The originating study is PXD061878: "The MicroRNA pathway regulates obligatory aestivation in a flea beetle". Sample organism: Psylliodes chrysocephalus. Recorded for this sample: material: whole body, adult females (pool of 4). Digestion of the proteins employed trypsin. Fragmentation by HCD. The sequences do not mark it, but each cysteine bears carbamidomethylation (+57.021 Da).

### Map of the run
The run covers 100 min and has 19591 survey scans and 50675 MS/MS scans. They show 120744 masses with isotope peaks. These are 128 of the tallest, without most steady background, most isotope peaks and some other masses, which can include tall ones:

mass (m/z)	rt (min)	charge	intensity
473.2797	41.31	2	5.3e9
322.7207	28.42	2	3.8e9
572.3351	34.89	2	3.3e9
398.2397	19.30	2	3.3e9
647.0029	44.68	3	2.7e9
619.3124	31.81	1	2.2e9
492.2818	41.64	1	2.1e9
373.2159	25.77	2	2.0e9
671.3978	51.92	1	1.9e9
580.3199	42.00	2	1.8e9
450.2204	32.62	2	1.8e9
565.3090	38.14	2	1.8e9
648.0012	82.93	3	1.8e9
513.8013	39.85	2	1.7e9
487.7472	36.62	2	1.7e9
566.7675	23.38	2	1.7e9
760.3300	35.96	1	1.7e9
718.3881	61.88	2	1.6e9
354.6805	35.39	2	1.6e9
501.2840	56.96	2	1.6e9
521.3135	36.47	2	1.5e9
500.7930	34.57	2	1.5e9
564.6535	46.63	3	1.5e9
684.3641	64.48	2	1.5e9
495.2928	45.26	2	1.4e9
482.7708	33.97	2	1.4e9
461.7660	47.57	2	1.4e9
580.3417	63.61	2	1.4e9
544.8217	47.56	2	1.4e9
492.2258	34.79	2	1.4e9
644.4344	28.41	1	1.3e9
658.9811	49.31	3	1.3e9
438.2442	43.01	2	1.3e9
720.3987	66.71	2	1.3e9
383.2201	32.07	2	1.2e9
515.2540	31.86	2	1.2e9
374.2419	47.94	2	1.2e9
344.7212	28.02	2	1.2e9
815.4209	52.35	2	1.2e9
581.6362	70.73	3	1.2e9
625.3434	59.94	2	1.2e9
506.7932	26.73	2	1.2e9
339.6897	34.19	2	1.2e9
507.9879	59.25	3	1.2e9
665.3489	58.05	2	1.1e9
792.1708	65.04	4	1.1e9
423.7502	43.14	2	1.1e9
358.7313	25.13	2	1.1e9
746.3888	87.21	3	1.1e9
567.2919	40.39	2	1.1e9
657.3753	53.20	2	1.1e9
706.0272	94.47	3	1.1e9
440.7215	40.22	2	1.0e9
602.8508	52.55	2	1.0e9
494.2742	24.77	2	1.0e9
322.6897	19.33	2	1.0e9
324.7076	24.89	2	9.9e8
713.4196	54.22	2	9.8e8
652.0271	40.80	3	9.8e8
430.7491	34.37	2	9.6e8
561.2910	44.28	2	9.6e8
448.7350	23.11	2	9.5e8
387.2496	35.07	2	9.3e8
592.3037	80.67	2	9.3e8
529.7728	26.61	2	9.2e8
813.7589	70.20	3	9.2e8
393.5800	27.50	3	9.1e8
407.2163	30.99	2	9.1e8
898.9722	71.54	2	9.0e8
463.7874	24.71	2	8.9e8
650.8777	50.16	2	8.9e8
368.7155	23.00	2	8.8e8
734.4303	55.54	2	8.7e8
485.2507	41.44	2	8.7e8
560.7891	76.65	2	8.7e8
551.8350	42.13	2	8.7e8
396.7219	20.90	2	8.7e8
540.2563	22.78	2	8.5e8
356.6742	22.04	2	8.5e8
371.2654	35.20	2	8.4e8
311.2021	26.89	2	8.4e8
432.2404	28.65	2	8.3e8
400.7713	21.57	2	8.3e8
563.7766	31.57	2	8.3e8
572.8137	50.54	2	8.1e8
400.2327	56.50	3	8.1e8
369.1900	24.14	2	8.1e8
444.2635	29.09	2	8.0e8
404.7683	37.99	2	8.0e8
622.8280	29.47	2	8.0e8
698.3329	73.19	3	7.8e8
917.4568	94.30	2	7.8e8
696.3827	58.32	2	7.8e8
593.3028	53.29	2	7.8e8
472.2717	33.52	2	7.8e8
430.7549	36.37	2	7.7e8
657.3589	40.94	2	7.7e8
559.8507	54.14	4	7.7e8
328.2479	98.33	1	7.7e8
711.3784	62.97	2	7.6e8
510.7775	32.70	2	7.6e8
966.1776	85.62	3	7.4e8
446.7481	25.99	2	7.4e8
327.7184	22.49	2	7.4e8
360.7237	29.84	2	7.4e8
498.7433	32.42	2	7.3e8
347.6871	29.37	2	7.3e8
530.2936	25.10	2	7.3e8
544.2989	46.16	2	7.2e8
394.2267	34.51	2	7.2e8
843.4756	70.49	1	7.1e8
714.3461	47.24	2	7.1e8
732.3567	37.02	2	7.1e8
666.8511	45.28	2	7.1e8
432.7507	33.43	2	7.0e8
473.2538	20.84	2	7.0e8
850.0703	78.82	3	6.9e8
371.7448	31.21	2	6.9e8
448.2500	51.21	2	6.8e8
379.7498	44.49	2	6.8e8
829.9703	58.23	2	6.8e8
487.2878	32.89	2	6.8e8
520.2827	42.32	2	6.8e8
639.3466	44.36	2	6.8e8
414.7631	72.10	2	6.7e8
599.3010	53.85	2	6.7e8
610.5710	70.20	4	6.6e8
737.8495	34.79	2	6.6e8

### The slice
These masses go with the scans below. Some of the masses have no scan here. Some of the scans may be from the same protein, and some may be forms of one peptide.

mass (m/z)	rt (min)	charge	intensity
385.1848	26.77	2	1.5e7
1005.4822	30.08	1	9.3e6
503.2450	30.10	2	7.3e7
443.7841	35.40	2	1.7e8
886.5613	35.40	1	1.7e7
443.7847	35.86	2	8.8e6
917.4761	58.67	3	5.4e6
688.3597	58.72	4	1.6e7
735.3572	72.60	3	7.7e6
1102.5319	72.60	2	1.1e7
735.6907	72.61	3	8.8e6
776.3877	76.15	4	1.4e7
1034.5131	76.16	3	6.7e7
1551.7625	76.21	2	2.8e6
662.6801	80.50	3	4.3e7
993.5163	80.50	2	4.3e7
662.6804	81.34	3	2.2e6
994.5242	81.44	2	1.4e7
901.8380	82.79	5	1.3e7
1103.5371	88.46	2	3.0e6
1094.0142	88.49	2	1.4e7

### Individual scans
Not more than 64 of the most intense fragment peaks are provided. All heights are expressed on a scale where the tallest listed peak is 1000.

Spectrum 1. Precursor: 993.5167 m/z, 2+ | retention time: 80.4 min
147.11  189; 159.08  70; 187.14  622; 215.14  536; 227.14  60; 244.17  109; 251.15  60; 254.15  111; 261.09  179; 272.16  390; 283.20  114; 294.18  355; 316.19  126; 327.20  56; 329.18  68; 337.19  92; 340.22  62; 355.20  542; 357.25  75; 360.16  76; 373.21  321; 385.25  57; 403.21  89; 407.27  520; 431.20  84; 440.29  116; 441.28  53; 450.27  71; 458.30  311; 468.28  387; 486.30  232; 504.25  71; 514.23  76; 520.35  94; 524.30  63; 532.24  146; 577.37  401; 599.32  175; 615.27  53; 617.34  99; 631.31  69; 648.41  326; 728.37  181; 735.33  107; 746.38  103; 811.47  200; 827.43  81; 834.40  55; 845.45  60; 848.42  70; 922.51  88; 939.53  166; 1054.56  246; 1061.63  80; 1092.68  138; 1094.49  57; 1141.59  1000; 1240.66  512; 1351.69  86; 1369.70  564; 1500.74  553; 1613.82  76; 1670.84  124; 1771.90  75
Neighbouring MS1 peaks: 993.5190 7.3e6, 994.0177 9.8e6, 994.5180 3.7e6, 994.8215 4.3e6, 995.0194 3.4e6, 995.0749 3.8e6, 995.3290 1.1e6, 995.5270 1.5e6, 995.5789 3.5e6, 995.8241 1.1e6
ID: TLTGLMEVSDQYAGILFK (0.99)
From: Vitellogenin (PSYICH_LOCUS4159, A0A9P0GA57)
Assignments:
m/z 147.11: y1+
m/z 294.18: y2+
m/z 407.27: y3+
m/z 520.35: y4+
m/z 577.37: y5+
m/z 648.41: y6+
m/z 811.47: y7+
m/z 939.53: y8+
m/z 1054.56: y9+
m/z 1141.59: y10+
m/z 1240.66: y11+
m/z 1369.70: y12+
m/z 1500.74: y13+
m/z 1613.82: y14+
m/z 1670.84: y15+
m/z 1771.90: y16+
m/z 215.14: b2+
m/z 316.19: b3+
m/z 373.21: b4+
m/z 617.34: b6+
m/z 746.38: b7+
m/z 845.45: b8+
m/z 922.51: y8-NH3+
m/z 1351.69: y12-H2O+
m/z 355.20: b4-H2O+
m/z 468.28: b5-H2O+
m/z 599.32: b6-H2O+
m/z 728.37: b7-H2O+
m/z 827.43: b8-H2O+
m/z 187.14: a2+
m/z 159.08: int. TG
m/z 254.15: int. LTG-H2O
m/z 261.09: int. ME
m/z 272.16: int. LTG
m/z 385.25: int. LTGL
m/z 431.20: int. GLME

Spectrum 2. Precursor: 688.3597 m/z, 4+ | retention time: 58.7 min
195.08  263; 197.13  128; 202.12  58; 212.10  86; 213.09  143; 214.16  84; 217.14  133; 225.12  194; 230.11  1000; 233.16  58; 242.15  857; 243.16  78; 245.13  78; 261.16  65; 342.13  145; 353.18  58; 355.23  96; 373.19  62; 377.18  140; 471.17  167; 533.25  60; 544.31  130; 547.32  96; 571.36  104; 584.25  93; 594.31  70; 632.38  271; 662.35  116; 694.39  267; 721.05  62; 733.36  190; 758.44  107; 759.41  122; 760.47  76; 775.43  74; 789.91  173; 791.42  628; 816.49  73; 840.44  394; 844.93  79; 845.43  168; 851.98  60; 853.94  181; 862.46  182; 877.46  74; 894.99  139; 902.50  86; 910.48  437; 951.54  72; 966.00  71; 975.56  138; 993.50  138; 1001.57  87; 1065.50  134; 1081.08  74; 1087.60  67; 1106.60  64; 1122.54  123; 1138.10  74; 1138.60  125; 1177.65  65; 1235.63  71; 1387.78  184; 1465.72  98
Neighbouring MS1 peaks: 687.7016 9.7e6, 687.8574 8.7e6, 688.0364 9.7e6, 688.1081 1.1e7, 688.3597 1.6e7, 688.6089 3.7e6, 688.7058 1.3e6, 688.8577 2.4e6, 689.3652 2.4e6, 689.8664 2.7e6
ID: TQFPDEELSWKPLAMSQKPFQIK picked at isotope +2 (0.99)
From: Vitellogenin (PSYICH_LOCUS4159, A0A9P0GA57)
Assignments:
m/z 632.38: y5+
m/z 760.47: y6+
m/z 975.56: y8+
m/z 1106.60: y9+
m/z 1177.65: y10+
m/z 1387.78: y12+
m/z 694.39: y12++
m/z 758.44: y13++
m/z 894.99: y15++
m/z 951.54: y16++
m/z 1138.10: y19++
m/z 791.42: y20+++
m/z 840.44: y21+++
m/z 230.11: b2+
m/z 377.18: b3+
m/z 212.10: b2-H2O+
m/z 213.09: b2-NH3+
m/z 202.12: a2+
m/z 342.13: int. PDE
m/z 373.19: int. QFP
m/z 471.17: int. PDEE
m/z 584.25: int. PDEEL
m/z 1138.60: y19++ M+1

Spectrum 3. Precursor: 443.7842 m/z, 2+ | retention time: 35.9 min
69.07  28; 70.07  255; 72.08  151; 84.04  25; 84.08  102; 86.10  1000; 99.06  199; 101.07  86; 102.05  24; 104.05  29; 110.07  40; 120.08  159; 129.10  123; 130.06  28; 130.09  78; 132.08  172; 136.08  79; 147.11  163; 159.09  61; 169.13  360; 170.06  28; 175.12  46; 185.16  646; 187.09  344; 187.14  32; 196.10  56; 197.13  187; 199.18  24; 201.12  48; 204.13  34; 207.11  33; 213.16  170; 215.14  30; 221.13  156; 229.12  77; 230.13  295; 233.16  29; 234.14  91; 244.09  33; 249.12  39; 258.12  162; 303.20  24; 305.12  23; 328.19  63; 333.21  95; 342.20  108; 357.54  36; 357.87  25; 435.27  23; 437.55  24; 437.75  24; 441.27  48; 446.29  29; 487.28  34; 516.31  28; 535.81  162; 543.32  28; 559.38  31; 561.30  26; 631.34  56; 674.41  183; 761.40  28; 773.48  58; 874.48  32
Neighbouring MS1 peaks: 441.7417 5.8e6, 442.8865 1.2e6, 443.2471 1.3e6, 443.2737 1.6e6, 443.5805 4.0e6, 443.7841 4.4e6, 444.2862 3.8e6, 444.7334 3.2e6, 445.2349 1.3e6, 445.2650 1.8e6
ID: IVDLIVSK (0.99)
From: Vitellogenin (PSYICH_LOCUS4159, A0A9P0GA57)
Assignments:
m/z 147.11: y1+
m/z 234.14: y2+
m/z 333.21: y3+
m/z 559.38: y5+
m/z 674.41: y6+
m/z 773.48: y7+
m/z 213.16: b2+
m/z 328.19: b3+
m/z 441.27: b4+
m/z 129.10: y1-H2O+
m/z 130.09: y1-NH3+
m/z 215.14: y4-NH3++
m/z 185.16: a2+
m/z 435.27: precursor-NH3++
m/z 201.12: int. DL-CO
m/z 229.12: int. DL
m/z 342.20: int. DLI
m/z 72.08: immonium V
m/z 84.08: immonium K-NH3
m/z 86.10: immonium L/I

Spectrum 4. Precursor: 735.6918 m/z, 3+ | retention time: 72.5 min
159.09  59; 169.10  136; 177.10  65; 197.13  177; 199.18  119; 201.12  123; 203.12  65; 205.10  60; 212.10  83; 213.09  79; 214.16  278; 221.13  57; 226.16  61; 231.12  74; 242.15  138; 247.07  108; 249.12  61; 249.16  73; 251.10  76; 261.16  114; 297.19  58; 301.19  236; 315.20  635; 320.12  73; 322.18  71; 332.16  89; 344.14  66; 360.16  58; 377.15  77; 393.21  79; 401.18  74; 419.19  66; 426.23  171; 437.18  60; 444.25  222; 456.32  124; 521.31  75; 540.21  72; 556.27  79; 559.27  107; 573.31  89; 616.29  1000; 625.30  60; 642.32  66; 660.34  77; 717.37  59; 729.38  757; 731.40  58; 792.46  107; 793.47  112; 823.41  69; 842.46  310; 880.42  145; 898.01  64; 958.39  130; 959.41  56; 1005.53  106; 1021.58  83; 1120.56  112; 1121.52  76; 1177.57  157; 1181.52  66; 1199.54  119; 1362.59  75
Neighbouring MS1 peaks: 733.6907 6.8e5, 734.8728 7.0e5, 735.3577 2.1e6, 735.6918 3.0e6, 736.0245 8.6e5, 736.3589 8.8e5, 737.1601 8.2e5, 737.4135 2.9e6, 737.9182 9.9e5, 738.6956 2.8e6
ID: QLPAYSYGFGDYLLGDEPAK picked at isotope +1 (0.99)
From: Vitellogenin (PSYICH_LOCUS4159, A0A9P0GA57)
Assignments:
m/z 315.20: y3+
m/z 444.25: y4+
m/z 559.27: y5+
m/z 616.29: y6+
m/z 729.38: y7+
m/z 842.46: y8+
m/z 1005.53: y9+
m/z 1120.56: y10+
m/z 1177.57: y11+
m/z 242.15: b2+
m/z 573.31: b5+
m/z 660.34: b6+
m/z 823.41: b7+
m/z 880.42: b8+
m/z 1199.54: b11+
m/z 1362.59: b12+
m/z 201.12: y2-NH3+
m/z 297.19: y3-H2O+
m/z 426.23: y4-H2O+
m/z 322.18: b3-NH3+
m/z 393.21: b4-NH3+
m/z 556.27: b5-NH3+
m/z 642.32: b6-H2O+
m/z 1181.52: b11-H2O+
m/z 214.16: a2+
m/z 169.10: int. PA
m/z 177.10: int. GF-CO
m/z 205.10: int. GF
m/z 251.10: int. YS
m/z 320.12: int. FGD
m/z 332.16: int. PAY
m/z 377.15: int. GFGD

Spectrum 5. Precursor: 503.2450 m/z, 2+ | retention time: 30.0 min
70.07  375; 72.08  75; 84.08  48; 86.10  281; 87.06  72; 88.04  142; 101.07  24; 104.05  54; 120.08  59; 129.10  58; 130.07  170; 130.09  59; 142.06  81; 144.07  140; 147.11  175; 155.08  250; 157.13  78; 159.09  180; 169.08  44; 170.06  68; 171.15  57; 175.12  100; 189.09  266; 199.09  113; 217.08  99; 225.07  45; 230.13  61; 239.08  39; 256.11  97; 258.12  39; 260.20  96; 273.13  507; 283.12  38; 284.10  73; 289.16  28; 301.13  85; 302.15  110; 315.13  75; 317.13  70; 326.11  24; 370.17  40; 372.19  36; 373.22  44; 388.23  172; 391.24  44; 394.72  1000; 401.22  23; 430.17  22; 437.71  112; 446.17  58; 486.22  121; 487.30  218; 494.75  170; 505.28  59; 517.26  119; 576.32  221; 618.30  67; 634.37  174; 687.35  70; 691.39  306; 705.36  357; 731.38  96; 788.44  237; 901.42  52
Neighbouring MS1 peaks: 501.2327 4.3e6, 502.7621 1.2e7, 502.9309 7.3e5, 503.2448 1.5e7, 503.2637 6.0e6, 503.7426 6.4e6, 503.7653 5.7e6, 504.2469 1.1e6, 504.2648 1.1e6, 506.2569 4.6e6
ID: NWEANMIK (0.99)
From: Vitellogenin (PSYICH_LOCUS4159, A0A9P0GA57)
Assignments:
m/z 147.11: y1+
m/z 260.20: y2+
m/z 391.24: y3+
m/z 505.28: y4+
m/z 576.32: y5+
m/z 705.36: y6+
m/z 301.13: b2+
m/z 430.17: b3+
m/z 129.10: y1-H2O+
m/z 130.09: y1-NH3+
m/z 687.35: y6-H2O+
m/z 437.71: y7-NH3++
m/z 283.12: b2-H2O+
m/z 284.10: b2-NH3+
m/z 87.06: a1+
m/z 273.13: a2+
m/z 315.13: int. EAN
m/z 317.13: int. ANM
m/z 446.17: int. EANM
m/z 84.08: immonium K-NH3
m/z 86.10: immonium L/I
m/z 104.05: immonium M
m/z 159.09: immonium W
Looks chimeric with: DTPGFVVNR, charge 2, m/z 502.76; its peaks: y1+ 175.12, b2+ 217.08, y3+ 388.23, y4+ 487.30, y5+ 634.37, y6+ 691.39, y7+ 788.44

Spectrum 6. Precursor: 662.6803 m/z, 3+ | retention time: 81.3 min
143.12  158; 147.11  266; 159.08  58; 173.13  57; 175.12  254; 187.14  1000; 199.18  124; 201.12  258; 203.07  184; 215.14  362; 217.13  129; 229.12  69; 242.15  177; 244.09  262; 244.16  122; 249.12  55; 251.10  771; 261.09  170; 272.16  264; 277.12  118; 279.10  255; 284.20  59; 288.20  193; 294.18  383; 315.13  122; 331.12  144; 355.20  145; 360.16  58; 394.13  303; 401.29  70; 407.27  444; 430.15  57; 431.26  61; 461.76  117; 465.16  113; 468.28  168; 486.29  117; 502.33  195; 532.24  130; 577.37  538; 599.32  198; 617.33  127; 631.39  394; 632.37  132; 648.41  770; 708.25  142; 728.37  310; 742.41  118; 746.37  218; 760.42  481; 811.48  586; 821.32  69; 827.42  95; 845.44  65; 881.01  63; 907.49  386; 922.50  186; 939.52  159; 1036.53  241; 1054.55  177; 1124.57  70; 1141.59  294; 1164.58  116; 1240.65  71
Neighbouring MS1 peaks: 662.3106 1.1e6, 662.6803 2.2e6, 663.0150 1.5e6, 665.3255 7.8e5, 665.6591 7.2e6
Same neutral mass as scan 1, in a different charge state. The peaks in common include scan 1's y3+, y5+, y6+, y7+, y8+, y9+, y10+ and y11+.
ID: TLTGLMEVSDQYAGILFK (0.99)
From: Vitellogenin (PSYICH_LOCUS4159, A0A9P0GA57)
Assignments:
m/z 147.11: y1+
m/z 294.18: y2+
m/z 407.27: y3+
m/z 577.37: y5+
m/z 648.41: y6+
m/z 811.48: y7+
m/z 939.52: y8+
m/z 1054.55: y9+
m/z 1141.59: y10+
m/z 1240.65: y11+
m/z 215.14: b2+
m/z 486.29: b5+
m/z 617.33: b6+
m/z 746.37: b7+
m/z 845.44: b8+
m/z 631.39: y6-NH3+
m/z 922.50: y8-NH3+
m/z 461.76: y8-NH3++
m/z 1036.53: y9-H2O+
m/z 1124.57: y10-NH3+
m/z 355.20: b4-H2O+
m/z 468.28: b5-H2O+
m/z 599.32: b6-H2O+
m/z 728.37: b7-H2O+
m/z 827.42: b8-H2O+
m/z 187.14: a2+
m/z 159.08: int. TG
m/z 201.12: int. EV-CO
m/z 203.07: int. SD
m/z 229.12: int. EV
m/z 242.15: int. AGI
m/z 244.09: int. DQ
m/z 261.09: int. ME
m/z 272.16: int. LTG
m/z 284.20: int. GIL
m/z 331.12: int. SDQ
m/z 360.16: int. MEV

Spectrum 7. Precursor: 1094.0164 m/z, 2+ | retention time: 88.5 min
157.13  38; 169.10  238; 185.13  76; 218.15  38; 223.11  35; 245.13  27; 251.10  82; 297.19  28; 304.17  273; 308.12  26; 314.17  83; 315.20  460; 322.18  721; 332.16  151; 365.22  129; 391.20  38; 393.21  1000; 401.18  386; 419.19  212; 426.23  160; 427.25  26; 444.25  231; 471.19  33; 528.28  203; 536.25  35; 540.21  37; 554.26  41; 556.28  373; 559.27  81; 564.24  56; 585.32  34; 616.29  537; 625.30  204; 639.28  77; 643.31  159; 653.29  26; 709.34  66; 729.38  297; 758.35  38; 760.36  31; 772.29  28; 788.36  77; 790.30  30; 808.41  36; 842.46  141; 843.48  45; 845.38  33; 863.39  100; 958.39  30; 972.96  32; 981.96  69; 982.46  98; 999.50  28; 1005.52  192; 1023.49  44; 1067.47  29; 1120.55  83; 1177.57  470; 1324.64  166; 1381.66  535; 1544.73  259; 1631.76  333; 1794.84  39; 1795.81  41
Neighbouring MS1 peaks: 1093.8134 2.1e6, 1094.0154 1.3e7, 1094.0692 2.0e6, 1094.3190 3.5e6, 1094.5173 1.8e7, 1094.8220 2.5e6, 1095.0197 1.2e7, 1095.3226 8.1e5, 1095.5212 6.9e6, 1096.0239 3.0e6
ID: (pyro)-QLPAYSYGFGDYLLGDEPAK (0.99)
From: Vitellogenin (PSYICH_LOCUS4159, A0A9P0GA57)
Assignments:
m/z 218.15: y2+
m/z 315.20: y3+
m/z 444.25: y4+
m/z 559.27: y5+
m/z 616.29: y6+
m/z 729.38: y7+
m/z 842.46: y8+
m/z 1005.52: y9+
m/z 1120.55: y10+
m/z 1177.57: y11+
m/z 1324.64: y12+
m/z 1381.66: y13+
m/z 1544.73: y14+
m/z 1631.76: y15+
m/z 981.96: y18++
m/z 322.18: b3+
m/z 393.21: b4+
m/z 556.28: b5+
m/z 643.31: b6+
m/z 863.39: b8+
m/z 297.19: y3-H2O+
m/z 426.23: y4-H2O+
m/z 972.96: y18-H2O++
m/z 304.17: b3-H2O+
m/z 625.30: b6-H2O+
m/z 788.36: b7-H2O+
m/z 845.38: b8-H2O+
m/z 365.22: a4+
m/z 528.28: a5+
m/z 169.10: int. PA
m/z 223.11: int. YS-CO
m/z 251.10: int. YS
m/z 308.12: int. SYG
m/z 332.16: int. PAY
m/z 419.19: int. PAYS
m/z 471.19: int. YSYG
m/z 639.28: int. PAYSYG
m/z 982.46: y18++ M+1

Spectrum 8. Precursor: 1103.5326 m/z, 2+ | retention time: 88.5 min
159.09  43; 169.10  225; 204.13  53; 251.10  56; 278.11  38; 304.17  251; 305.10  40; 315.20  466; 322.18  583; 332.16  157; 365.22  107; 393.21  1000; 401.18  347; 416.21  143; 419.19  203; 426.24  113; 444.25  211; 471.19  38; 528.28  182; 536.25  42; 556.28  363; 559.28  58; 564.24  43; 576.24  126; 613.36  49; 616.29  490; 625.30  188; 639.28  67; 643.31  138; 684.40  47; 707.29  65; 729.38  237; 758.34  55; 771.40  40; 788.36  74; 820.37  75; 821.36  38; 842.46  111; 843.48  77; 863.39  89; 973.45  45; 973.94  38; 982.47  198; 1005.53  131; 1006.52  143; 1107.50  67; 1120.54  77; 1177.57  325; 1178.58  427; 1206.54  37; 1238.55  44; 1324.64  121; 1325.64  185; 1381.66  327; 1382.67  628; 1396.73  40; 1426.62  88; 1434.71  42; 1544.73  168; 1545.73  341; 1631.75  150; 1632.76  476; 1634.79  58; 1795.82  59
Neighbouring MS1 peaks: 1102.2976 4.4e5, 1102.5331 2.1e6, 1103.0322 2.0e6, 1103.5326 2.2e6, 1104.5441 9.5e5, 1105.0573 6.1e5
ID: QLPAYSYGFGDYLLGDEPAK picked at isotope +2 (0.65) / Q(deam)LPAYSYGFGDYLLGDEPAK picked at isotope +1 (0.35)
From: Vitellogenin (PSYICH_LOCUS4159, A0A9P0GA57)
Assignments for the leading candidate:
m/z 315.20: y3+
m/z 444.25: y4+
m/z 616.29: y6+
m/z 729.38: y7+
m/z 842.46: y8+
m/z 1005.53: y9+
m/z 1120.54: y10+
m/z 1177.57: y11+
m/z 1324.64: y12+
m/z 1381.66: y13+
m/z 1544.73: y14+
m/z 1631.75: y15+
m/z 426.24: y4-H2O+
m/z 973.45: y18-NH3++
m/z 322.18: b3-NH3+
m/z 393.21: b4-NH3+
m/z 556.28: b5-NH3+
m/z 643.31: b6-NH3+
m/z 863.39: b8-NH3+
m/z 169.10: int. PA
m/z 251.10: int. YS
m/z 332.16: int. PAY
m/z 419.19: int. PAYS
m/z 471.19: int. YSYG
m/z 639.28: int. PAYSYG
m/z 1006.52: y9+ M+1
m/z 1178.58: y11+ M+1
m/z 1325.64: y12+ M+1
m/z 1382.67: y13+ M+1
m/z 1545.73: y14+ M+1
m/z 1632.76: y15+ M+1

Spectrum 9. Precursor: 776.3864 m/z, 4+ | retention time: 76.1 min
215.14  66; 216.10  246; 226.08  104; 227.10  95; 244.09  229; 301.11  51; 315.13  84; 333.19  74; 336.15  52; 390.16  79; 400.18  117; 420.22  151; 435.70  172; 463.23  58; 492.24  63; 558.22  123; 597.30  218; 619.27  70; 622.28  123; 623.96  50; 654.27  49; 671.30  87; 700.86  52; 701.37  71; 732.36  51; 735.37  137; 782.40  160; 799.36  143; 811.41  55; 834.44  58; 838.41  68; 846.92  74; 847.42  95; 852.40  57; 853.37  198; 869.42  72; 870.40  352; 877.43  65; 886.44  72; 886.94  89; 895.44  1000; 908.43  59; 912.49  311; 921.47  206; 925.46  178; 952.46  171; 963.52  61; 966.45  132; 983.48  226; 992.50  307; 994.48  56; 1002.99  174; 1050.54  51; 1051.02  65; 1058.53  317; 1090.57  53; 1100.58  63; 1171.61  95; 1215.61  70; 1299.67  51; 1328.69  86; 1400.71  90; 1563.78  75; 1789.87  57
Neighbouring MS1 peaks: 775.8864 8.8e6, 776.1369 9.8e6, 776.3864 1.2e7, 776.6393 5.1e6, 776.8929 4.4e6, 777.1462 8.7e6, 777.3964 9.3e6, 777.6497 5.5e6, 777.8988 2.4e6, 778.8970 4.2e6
ID: NEGQELQALLTNPEYTQIHSVLSDSWK picked at isotope +2 (0.99)
From: Vitellogenin (PSYICH_LOCUS4159, A0A9P0GA57)
Assignments:
m/z 333.19: y2+
m/z 420.22: y3+
m/z 622.28: y5+
m/z 735.37: y6+
m/z 834.44: y7+
m/z 921.47: y8+
m/z 1058.53: y9+
m/z 1171.61: y10+
m/z 1299.67: y11+
m/z 1400.71: y12+
m/z 700.86: y12++
m/z 1563.78: y13+
m/z 782.40: y13++
m/z 846.92: y14++
m/z 1789.87: y15+
m/z 895.44: y15++
m/z 597.30: y15+++
m/z 952.46: y16++
m/z 1002.99: y17++
m/z 1215.61: y21++
m/z 244.09: b2+
m/z 301.11: b3+
m/z 558.22: b5+
m/z 671.30: b6+
m/z 799.36: b7+
m/z 870.40: b8+
m/z 983.48: b9+
m/z 838.41: y14-NH3++
m/z 886.44: y15-H2O++
m/z 994.48: y17-NH3++
m/z 1051.02: y18-NH3++
m/z 226.08: b2-H2O+
m/z 654.27: b6-NH3+
m/z 853.37: b8-NH3+
m/z 966.45: b9-NH3+
m/z 216.10: a2+
m/z 215.14: int. LT
m/z 227.10: int. PE
m/z 315.13: int. EGQ
m/z 390.16: int. PEY
m/z 619.27: int. PEYTQ
m/z 732.36: int. PEYTQI
m/z 847.42: y14++ M+1
m/z 886.94: y15-H2O++ M+1

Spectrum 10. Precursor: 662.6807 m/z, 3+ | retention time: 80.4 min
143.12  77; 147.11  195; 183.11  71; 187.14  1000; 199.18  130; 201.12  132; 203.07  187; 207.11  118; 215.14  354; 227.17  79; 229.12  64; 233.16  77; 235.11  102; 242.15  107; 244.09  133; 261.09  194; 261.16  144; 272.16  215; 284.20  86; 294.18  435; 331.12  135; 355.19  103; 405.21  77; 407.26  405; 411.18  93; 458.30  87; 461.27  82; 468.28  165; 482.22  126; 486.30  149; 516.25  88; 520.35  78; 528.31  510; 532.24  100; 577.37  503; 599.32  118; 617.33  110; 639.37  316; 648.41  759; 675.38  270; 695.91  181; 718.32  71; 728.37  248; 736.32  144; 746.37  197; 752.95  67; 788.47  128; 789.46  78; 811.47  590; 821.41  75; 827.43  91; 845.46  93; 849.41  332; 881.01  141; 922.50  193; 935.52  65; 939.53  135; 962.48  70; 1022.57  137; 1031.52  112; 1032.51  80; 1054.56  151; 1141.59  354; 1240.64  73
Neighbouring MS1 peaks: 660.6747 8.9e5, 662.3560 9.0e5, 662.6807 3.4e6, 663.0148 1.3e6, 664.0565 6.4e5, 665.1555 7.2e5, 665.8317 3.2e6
The same precursor as scan 6. Shared peaks include that scan's y2+, y3+, y5+, y6+, y7+, y8+, y9+ and y10+.
ID: TLTGLMEVSDQYAGILFK (0.99)
From: Vitellogenin (PSYICH_LOCUS4159, A0A9P0GA57)
Assignments:
m/z 147.11: y1+
m/z 294.18: y2+
m/z 407.26: y3+
m/z 520.35: y4+
m/z 577.37: y5+
m/z 648.41: y6+
m/z 811.47: y7+
m/z 939.53: y8+
m/z 1054.56: y9+
m/z 1141.59: y10+
m/z 215.14: b2+
m/z 486.30: b5+
m/z 617.33: b6+
m/z 746.37: b7+
m/z 922.50: y8-NH3+
m/z 355.19: b4-H2O+
m/z 468.28: b5-H2O+
m/z 599.32: b6-H2O+
m/z 728.37: b7-H2O+
m/z 827.43: b8-H2O+
m/z 187.14: a2+
m/z 458.30: a5+
m/z 199.18: int. IL-CO
m/z 201.12: int. EV-CO
m/z 203.07: int. SD
m/z 207.11: int. YA-CO
m/z 227.17: int. IL
m/z 229.12: int. EV
m/z 233.16: int. LF-CO
m/z 235.11: int. YA
m/z 242.15: int. AGI
m/z 244.09: int. DQ
m/z 261.09: int. ME
m/z 261.16: int. LF
m/z 272.16: int. LTG
m/z 284.20: int. GIL
m/z 331.12: int. SDQ
m/z 405.21: int. YAGI

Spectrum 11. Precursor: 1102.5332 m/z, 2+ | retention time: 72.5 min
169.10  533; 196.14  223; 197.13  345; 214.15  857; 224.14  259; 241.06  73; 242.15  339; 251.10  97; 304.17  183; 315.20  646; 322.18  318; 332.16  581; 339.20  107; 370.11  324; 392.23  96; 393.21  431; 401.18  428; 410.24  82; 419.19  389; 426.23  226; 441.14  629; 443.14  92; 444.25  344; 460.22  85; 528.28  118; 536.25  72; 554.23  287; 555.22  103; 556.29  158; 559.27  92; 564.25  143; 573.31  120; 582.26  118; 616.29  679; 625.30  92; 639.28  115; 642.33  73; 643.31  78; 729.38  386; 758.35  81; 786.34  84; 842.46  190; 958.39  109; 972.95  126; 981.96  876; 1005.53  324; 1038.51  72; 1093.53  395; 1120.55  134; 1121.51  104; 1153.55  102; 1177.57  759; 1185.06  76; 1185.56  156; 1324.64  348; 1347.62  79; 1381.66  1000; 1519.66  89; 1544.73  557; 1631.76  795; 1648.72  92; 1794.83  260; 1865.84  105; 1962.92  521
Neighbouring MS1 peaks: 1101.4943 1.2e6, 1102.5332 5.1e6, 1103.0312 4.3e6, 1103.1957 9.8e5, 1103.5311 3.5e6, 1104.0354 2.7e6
Against scan 7, this peptide measures about 17.03 Da heavier. The peaks in common include that scan's y9+, y10+, y11+, y12+, y13+, y14+, y15+ and y18++. Moved by the same mass: scan 7's b3+ to 339.20, b4+ to 410.24, b5+ to 573.31.
ID: QLPAYSYGFGDYLLGDEPAK (0.99)
From: Vitellogenin (PSYICH_LOCUS4159, A0A9P0GA57)
Assignments:
m/z 315.20: y3+
m/z 444.25: y4+
m/z 559.27: y5+
m/z 616.29: y6+
m/z 729.38: y7+
m/z 842.46: y8+
m/z 1005.53: y9+
m/z 1120.55: y10+
m/z 1177.57: y11+
m/z 1324.64: y12+
m/z 1381.66: y13+
m/z 1544.73: y14+
m/z 1631.76: y15+
m/z 1794.83: y16+
m/z 1962.92: y18+
m/z 981.96: y18++
m/z 1038.51: y19++
m/z 242.15: b2+
m/z 339.20: b3+
m/z 410.24: b4+
m/z 573.31: b5+
m/z 426.23: y4-H2O+
m/z 972.95: y18-H2O++
m/z 224.14: b2-H2O+
m/z 322.18: b3-NH3+
m/z 392.23: b4-H2O+
m/z 393.21: b4-NH3+
m/z 642.33: b6-H2O+
m/z 643.31: b6-NH3+
m/z 214.15: a2+
m/z 1093.53: precursor-H2O++
m/z 169.10: int. PA
m/z 251.10: int. YS
m/z 332.16: int. PAY
m/z 419.19: int. PAYS
m/z 582.26: int. PAYSY
m/z 639.28: int. PAYSYG

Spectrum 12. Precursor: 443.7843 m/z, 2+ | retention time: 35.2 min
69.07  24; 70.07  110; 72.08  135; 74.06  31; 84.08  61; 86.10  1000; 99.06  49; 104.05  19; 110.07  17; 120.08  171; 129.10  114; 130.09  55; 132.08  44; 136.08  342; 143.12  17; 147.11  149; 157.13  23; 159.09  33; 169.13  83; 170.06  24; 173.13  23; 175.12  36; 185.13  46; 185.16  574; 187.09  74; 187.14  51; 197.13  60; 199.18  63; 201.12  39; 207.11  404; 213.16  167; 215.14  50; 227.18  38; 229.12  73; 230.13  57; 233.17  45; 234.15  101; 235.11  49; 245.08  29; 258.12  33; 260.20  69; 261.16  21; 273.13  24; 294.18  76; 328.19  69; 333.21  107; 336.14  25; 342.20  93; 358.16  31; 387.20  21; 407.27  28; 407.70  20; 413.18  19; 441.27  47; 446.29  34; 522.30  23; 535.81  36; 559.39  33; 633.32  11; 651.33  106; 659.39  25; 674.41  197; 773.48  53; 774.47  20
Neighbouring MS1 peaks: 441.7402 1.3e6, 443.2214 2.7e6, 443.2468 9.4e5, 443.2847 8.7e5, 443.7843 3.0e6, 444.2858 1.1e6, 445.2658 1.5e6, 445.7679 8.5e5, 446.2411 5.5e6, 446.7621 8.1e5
Same precursor as scan 3. Shared peaks include that scan's b3+, b4+, y1+, y2+, y3+, y5+, y6+ and y7+.
ID: IVDLIVSK (0.99)
From: Vitellogenin (PSYICH_LOCUS4159, A0A9P0GA57)
Assignments:
m/z 147.11: y1+
m/z 234.15: y2+
m/z 333.21: y3+
m/z 446.29: y4+
m/z 559.39: y5+
m/z 674.41: y6+
m/z 773.48: y7+
m/z 213.16: b2+
m/z 328.19: b3+
m/z 441.27: b4+
m/z 129.10: y1-H2O+
m/z 130.09: y1-NH3+
m/z 215.14: y4-NH3++
m/z 185.16: a2+
m/z 199.18: int. LI-CO
m/z 201.12: int. DL-CO
m/z 227.18: int. LI
m/z 229.12: int. DL
m/z 342.20: int. DLI
m/z 72.08: immonium V
m/z 84.08: immonium K-NH3
m/z 86.10: immonium L/I

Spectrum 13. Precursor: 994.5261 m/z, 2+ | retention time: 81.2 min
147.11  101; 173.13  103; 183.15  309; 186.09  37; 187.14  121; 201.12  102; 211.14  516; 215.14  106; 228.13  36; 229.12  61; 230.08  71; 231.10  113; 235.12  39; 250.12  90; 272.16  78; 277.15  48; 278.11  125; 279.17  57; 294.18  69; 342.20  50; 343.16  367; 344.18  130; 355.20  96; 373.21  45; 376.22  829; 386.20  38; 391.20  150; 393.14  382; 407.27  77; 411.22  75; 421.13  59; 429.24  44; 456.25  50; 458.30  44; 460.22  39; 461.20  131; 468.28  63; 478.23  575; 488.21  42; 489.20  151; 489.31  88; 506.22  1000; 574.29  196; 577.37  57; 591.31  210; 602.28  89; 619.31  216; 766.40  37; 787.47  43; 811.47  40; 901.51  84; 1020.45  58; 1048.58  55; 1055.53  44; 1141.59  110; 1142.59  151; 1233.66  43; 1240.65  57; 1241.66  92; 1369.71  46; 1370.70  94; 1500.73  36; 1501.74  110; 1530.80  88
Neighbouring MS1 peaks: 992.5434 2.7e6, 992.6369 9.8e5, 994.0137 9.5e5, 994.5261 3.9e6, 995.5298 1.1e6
ID: TLTGLMEVSDQYAGILFK picked at isotope +2 (0.85)
From: Vitellogenin (PSYICH_LOCUS4159, A0A9P0GA57)
Assignments:
m/z 147.11: y1+
m/z 294.18: y2+
m/z 407.27: y3+
m/z 577.37: y5+
m/z 811.47: y7+
m/z 1141.59: y10+
m/z 1240.65: y11+
m/z 1369.71: y12+
m/z 1500.73: y13+
m/z 215.14: b2+
m/z 373.21: b4+
m/z 277.15: y2-NH3+
m/z 355.20: b4-H2O+
m/z 468.28: b5-H2O+
m/z 187.14: a2+
m/z 1142.59: y10+ M+1
m/z 1241.66: y11+ M+1
m/z 1370.70: y12+ M+1
m/z 1501.74: y13+ M+1

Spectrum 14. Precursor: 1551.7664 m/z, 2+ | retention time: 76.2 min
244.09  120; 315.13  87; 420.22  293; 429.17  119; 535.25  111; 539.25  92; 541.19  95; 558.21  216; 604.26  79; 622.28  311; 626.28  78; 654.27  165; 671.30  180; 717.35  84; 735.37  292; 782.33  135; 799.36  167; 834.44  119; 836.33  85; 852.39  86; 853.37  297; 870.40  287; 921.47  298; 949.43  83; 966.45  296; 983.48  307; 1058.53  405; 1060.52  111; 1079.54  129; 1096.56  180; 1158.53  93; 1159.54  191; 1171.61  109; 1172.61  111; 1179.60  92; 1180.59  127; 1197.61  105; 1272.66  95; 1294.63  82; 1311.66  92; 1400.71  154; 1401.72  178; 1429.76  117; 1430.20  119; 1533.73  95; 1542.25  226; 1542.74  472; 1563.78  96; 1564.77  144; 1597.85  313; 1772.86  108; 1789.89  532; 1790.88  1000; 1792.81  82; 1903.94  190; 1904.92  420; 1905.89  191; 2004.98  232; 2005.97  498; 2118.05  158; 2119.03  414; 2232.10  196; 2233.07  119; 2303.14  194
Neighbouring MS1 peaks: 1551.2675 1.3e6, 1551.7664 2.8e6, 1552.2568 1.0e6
ID: NEGQELQALLTNPEYTQIHSVLSDSWK picked at isotope +2 (0.80) / NEGQELQALLTNPEYTQ(deam)IHSVLSDSWK picked at isotope +1 (0.15)
From: Vitellogenin (PSYICH_LOCUS4159, A0A9P0GA57)
Assignments for the leading candidate:
m/z 420.22: y3+
m/z 535.25: y4+
m/z 622.28: y5+
m/z 735.37: y6+
m/z 834.44: y7+
m/z 921.47: y8+
m/z 1058.53: y9+
m/z 1171.61: y10+
m/z 1400.71: y12+
m/z 1563.78: y13+
m/z 1789.89: y15+
m/z 2004.98: y17+
m/z 2118.05: y18+
m/z 244.09: b2+
m/z 429.17: b4+
m/z 558.21: b5+
m/z 671.30: b6+
m/z 799.36: b7+
m/z 870.40: b8+
m/z 983.48: b9+
m/z 1096.56: b10+
m/z 1197.61: b11+
m/z 1311.66: b12+
m/z 717.35: y6-H2O+
m/z 1772.86: y15-NH3+
m/z 541.19: b5-NH3+
m/z 654.27: b6-NH3+
m/z 782.33: b7-NH3+
m/z 852.39: b8-H2O+
m/z 853.37: b8-NH3+
m/z 966.45: b9-NH3+
m/z 1079.54: b10-NH3+
m/z 1179.60: b11-H2O+
m/z 1180.59: b11-NH3+
m/z 1294.63: b12-NH3+
m/z 1542.25: precursor-NH3++
m/z 315.13: int. EGQ
m/z 1172.61: y10+ M+1
m/z 1401.72: y12+ M+1
m/z 1542.74: precursor-NH3++ M+1
m/z 1564.77: y13+ M+1
m/z 2005.97: y17+ M+1

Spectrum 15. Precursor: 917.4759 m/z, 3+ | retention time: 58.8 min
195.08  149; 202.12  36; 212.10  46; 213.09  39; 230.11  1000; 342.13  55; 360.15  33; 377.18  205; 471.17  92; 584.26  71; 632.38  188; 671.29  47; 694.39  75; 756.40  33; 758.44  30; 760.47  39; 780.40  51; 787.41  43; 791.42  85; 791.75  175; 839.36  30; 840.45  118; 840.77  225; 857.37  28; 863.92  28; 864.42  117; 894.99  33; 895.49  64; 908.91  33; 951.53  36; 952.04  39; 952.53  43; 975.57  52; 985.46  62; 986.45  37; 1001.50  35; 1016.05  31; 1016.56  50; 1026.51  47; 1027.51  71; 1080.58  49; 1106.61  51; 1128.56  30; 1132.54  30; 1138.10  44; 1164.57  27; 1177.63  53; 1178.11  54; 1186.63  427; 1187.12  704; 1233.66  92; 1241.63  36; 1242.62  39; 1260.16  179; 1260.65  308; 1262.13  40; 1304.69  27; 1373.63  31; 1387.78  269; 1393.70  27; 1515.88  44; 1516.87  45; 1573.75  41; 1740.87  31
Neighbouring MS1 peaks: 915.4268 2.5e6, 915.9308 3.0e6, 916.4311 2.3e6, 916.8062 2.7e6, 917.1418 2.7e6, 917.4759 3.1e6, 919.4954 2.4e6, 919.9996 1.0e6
ID: TQFPDEELSWKPLAMSQKPFQIK picked at isotope +2 (0.99)
From: Vitellogenin (PSYICH_LOCUS4159, A0A9P0GA57)
Assignments:
m/z 632.38: y5+
m/z 760.47: y6+
m/z 975.57: y8+
m/z 1106.61: y9+
m/z 1177.63: y10+
m/z 1387.78: y12+
m/z 694.39: y12++
m/z 1515.88: y13+
m/z 758.44: y13++
m/z 894.99: y15++
m/z 951.53: y16++
m/z 1016.05: y17++
m/z 1080.58: y18++
m/z 1138.10: y19++
m/z 1186.63: y20++
m/z 791.42: y20+++
m/z 1260.16: y21++
m/z 230.11: b2+
m/z 377.18: b3+
m/z 1178.11: y20-NH3++
m/z 212.10: b2-H2O+
m/z 213.09: b2-NH3+
m/z 360.15: b3-NH3+
m/z 986.45: b17-NH3++
m/z 202.12: a2+
m/z 342.13: int. PDE
m/z 471.17: int. PDEE
m/z 584.26: int. PDEEL
m/z 671.29: int. PDEELS
m/z 791.75: y20+++ M+1
m/z 895.49: y15++ M+1
m/z 1187.12: y20++ M+1
m/z 1260.65: y21++ M+1
m/z 1516.87: y13+ M+1

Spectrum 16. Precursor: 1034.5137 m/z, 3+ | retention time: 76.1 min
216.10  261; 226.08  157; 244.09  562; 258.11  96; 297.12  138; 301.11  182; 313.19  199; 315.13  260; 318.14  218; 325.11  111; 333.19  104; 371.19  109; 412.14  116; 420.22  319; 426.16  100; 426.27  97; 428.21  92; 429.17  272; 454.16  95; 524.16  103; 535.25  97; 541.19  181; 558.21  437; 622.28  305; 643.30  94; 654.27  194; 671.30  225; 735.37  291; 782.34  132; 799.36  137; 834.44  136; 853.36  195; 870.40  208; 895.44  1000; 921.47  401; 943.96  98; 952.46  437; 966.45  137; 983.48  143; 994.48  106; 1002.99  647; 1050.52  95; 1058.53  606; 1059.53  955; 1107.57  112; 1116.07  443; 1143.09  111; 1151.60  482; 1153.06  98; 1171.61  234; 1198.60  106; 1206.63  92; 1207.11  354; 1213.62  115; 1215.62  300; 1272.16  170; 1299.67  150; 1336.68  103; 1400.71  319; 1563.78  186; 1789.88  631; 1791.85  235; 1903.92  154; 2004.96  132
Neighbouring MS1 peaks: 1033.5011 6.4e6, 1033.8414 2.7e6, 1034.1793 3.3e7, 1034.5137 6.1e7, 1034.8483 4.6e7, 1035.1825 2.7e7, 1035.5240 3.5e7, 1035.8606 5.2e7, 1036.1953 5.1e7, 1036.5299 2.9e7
ID: NEGQELQALLTNPEYTQIHSVLSDSWK picked at isotope +1 (0.99)
From: Vitellogenin (PSYICH_LOCUS4159, A0A9P0GA57)
Assignments:
m/z 333.19: y2+
m/z 420.22: y3+
m/z 535.25: y4+
m/z 622.28: y5+
m/z 735.37: y6+
m/z 834.44: y7+
m/z 921.47: y8+
m/z 1058.53: y9+
m/z 1171.61: y10+
m/z 1299.67: y11+
m/z 1400.71: y12+
m/z 1563.78: y13+
m/z 1789.88: y15+
m/z 895.44: y15++
m/z 1903.92: y16+
m/z 952.46: y16++
m/z 2004.96: y17+
m/z 1002.99: y17++
m/z 1059.53: y18++
m/z 1116.07: y19++
m/z 1151.60: y20++
m/z 1215.62: y21++
m/z 1272.16: y22++
m/z 1336.68: y23++
m/z 244.09: b2+
m/z 301.11: b3+
m/z 429.17: b4+
m/z 558.21: b5+
m/z 671.30: b6+
m/z 799.36: b7+
m/z 870.40: b8+
m/z 983.48: b9+
m/z 943.96: y16-NH3++
m/z 994.48: y17-NH3++
m/z 1050.52: y18-H2O++
m/z 1107.57: y19-NH3++
m/z 1143.09: y20-NH3++
m/z 1207.11: y21-NH3++
m/z 226.08: b2-H2O+
m/z 412.14: b4-NH3+
m/z 541.19: b5-NH3+
m/z 654.27: b6-NH3+
m/z 782.34: b7-NH3+
m/z 853.36: b8-NH3+
m/z 966.45: b9-NH3+
m/z 216.10: a2+
m/z 643.30: a6+
m/z 258.11: int. QE
m/z 297.12: int. EGQ-H2O
m/z 313.19: int. LQA
m/z 315.13: int. EGQ
m/z 371.19: int. QEL
m/z 426.27: int. LQAL
m/z 428.21: int. GQEL

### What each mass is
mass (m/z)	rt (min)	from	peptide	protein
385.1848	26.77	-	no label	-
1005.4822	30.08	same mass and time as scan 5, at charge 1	NWEANMIK	Vitellogenin (A0A9P0GA57)
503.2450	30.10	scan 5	NWEANMIK	Vitellogenin (A0A9P0GA57)
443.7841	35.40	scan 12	IVDLIVSK	Vitellogenin (A0A9P0GA57)
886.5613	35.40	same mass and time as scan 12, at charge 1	IVDLIVSK	Vitellogenin (A0A9P0GA57)
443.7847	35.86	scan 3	IVDLIVSK	Vitellogenin (A0A9P0GA57)
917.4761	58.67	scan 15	TQFPDEELSWKPLAMSQKPFQIK picked at isotope +2	Vitellogenin (A0A9P0GA57)
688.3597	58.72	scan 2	TQFPDEELSWKPLAMSQKPFQIK picked at isotope +2	Vitellogenin (A0A9P0GA57)
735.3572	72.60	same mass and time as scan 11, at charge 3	QLPAYSYGFGDYLLGDEPAK	Vitellogenin (A0A9P0GA57)
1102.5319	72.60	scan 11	QLPAYSYGFGDYLLGDEPAK	Vitellogenin (A0A9P0GA57)
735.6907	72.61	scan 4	QLPAYSYGFGDYLLGDEPAK picked at isotope +1	Vitellogenin (A0A9P0GA57)
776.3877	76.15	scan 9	NEGQELQALLTNPEYTQIHSVLSDSWK picked at isotope +2	Vitellogenin (A0A9P0GA57)
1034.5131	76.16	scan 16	NEGQELQALLTNPEYTQIHSVLSDSWK picked at isotope +1	Vitellogenin (A0A9P0GA57)
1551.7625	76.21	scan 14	NEGQELQALLTNPEYTQIHSVLSDSWK picked at isotope +2 (uncertain)	Vitellogenin (A0A9P0GA57)
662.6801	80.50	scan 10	TLTGLMEVSDQYAGILFK	Vitellogenin (A0A9P0GA57)
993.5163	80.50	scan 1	TLTGLMEVSDQYAGILFK	Vitellogenin (A0A9P0GA57)
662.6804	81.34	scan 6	TLTGLMEVSDQYAGILFK	Vitellogenin (A0A9P0GA57)
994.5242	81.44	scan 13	TLTGLMEVSDQYAGILFK picked at isotope +2	Vitellogenin (A0A9P0GA57)
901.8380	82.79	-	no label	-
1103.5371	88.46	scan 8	QLPAYSYGFGDYLLGDEPAK picked at isotope +2 (uncertain)	Vitellogenin (A0A9P0GA57)
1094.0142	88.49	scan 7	(pyro)-QLPAYSYGFGDYLLGDEPAK	Vitellogenin (A0A9P0GA57)

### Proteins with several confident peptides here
- Scans 1, 2, 3, 4, 5, 6, 7, 8, 9, 10, 11, 12, 13, 14, 15 and 16: 6 peptides of Vitellogenin (PSYICH_LOCUS4159, A0A9P0GA57). These scans cover residues 36-53, 62-111, 117-124, 128-135 and 225-244 of its 1802 residues.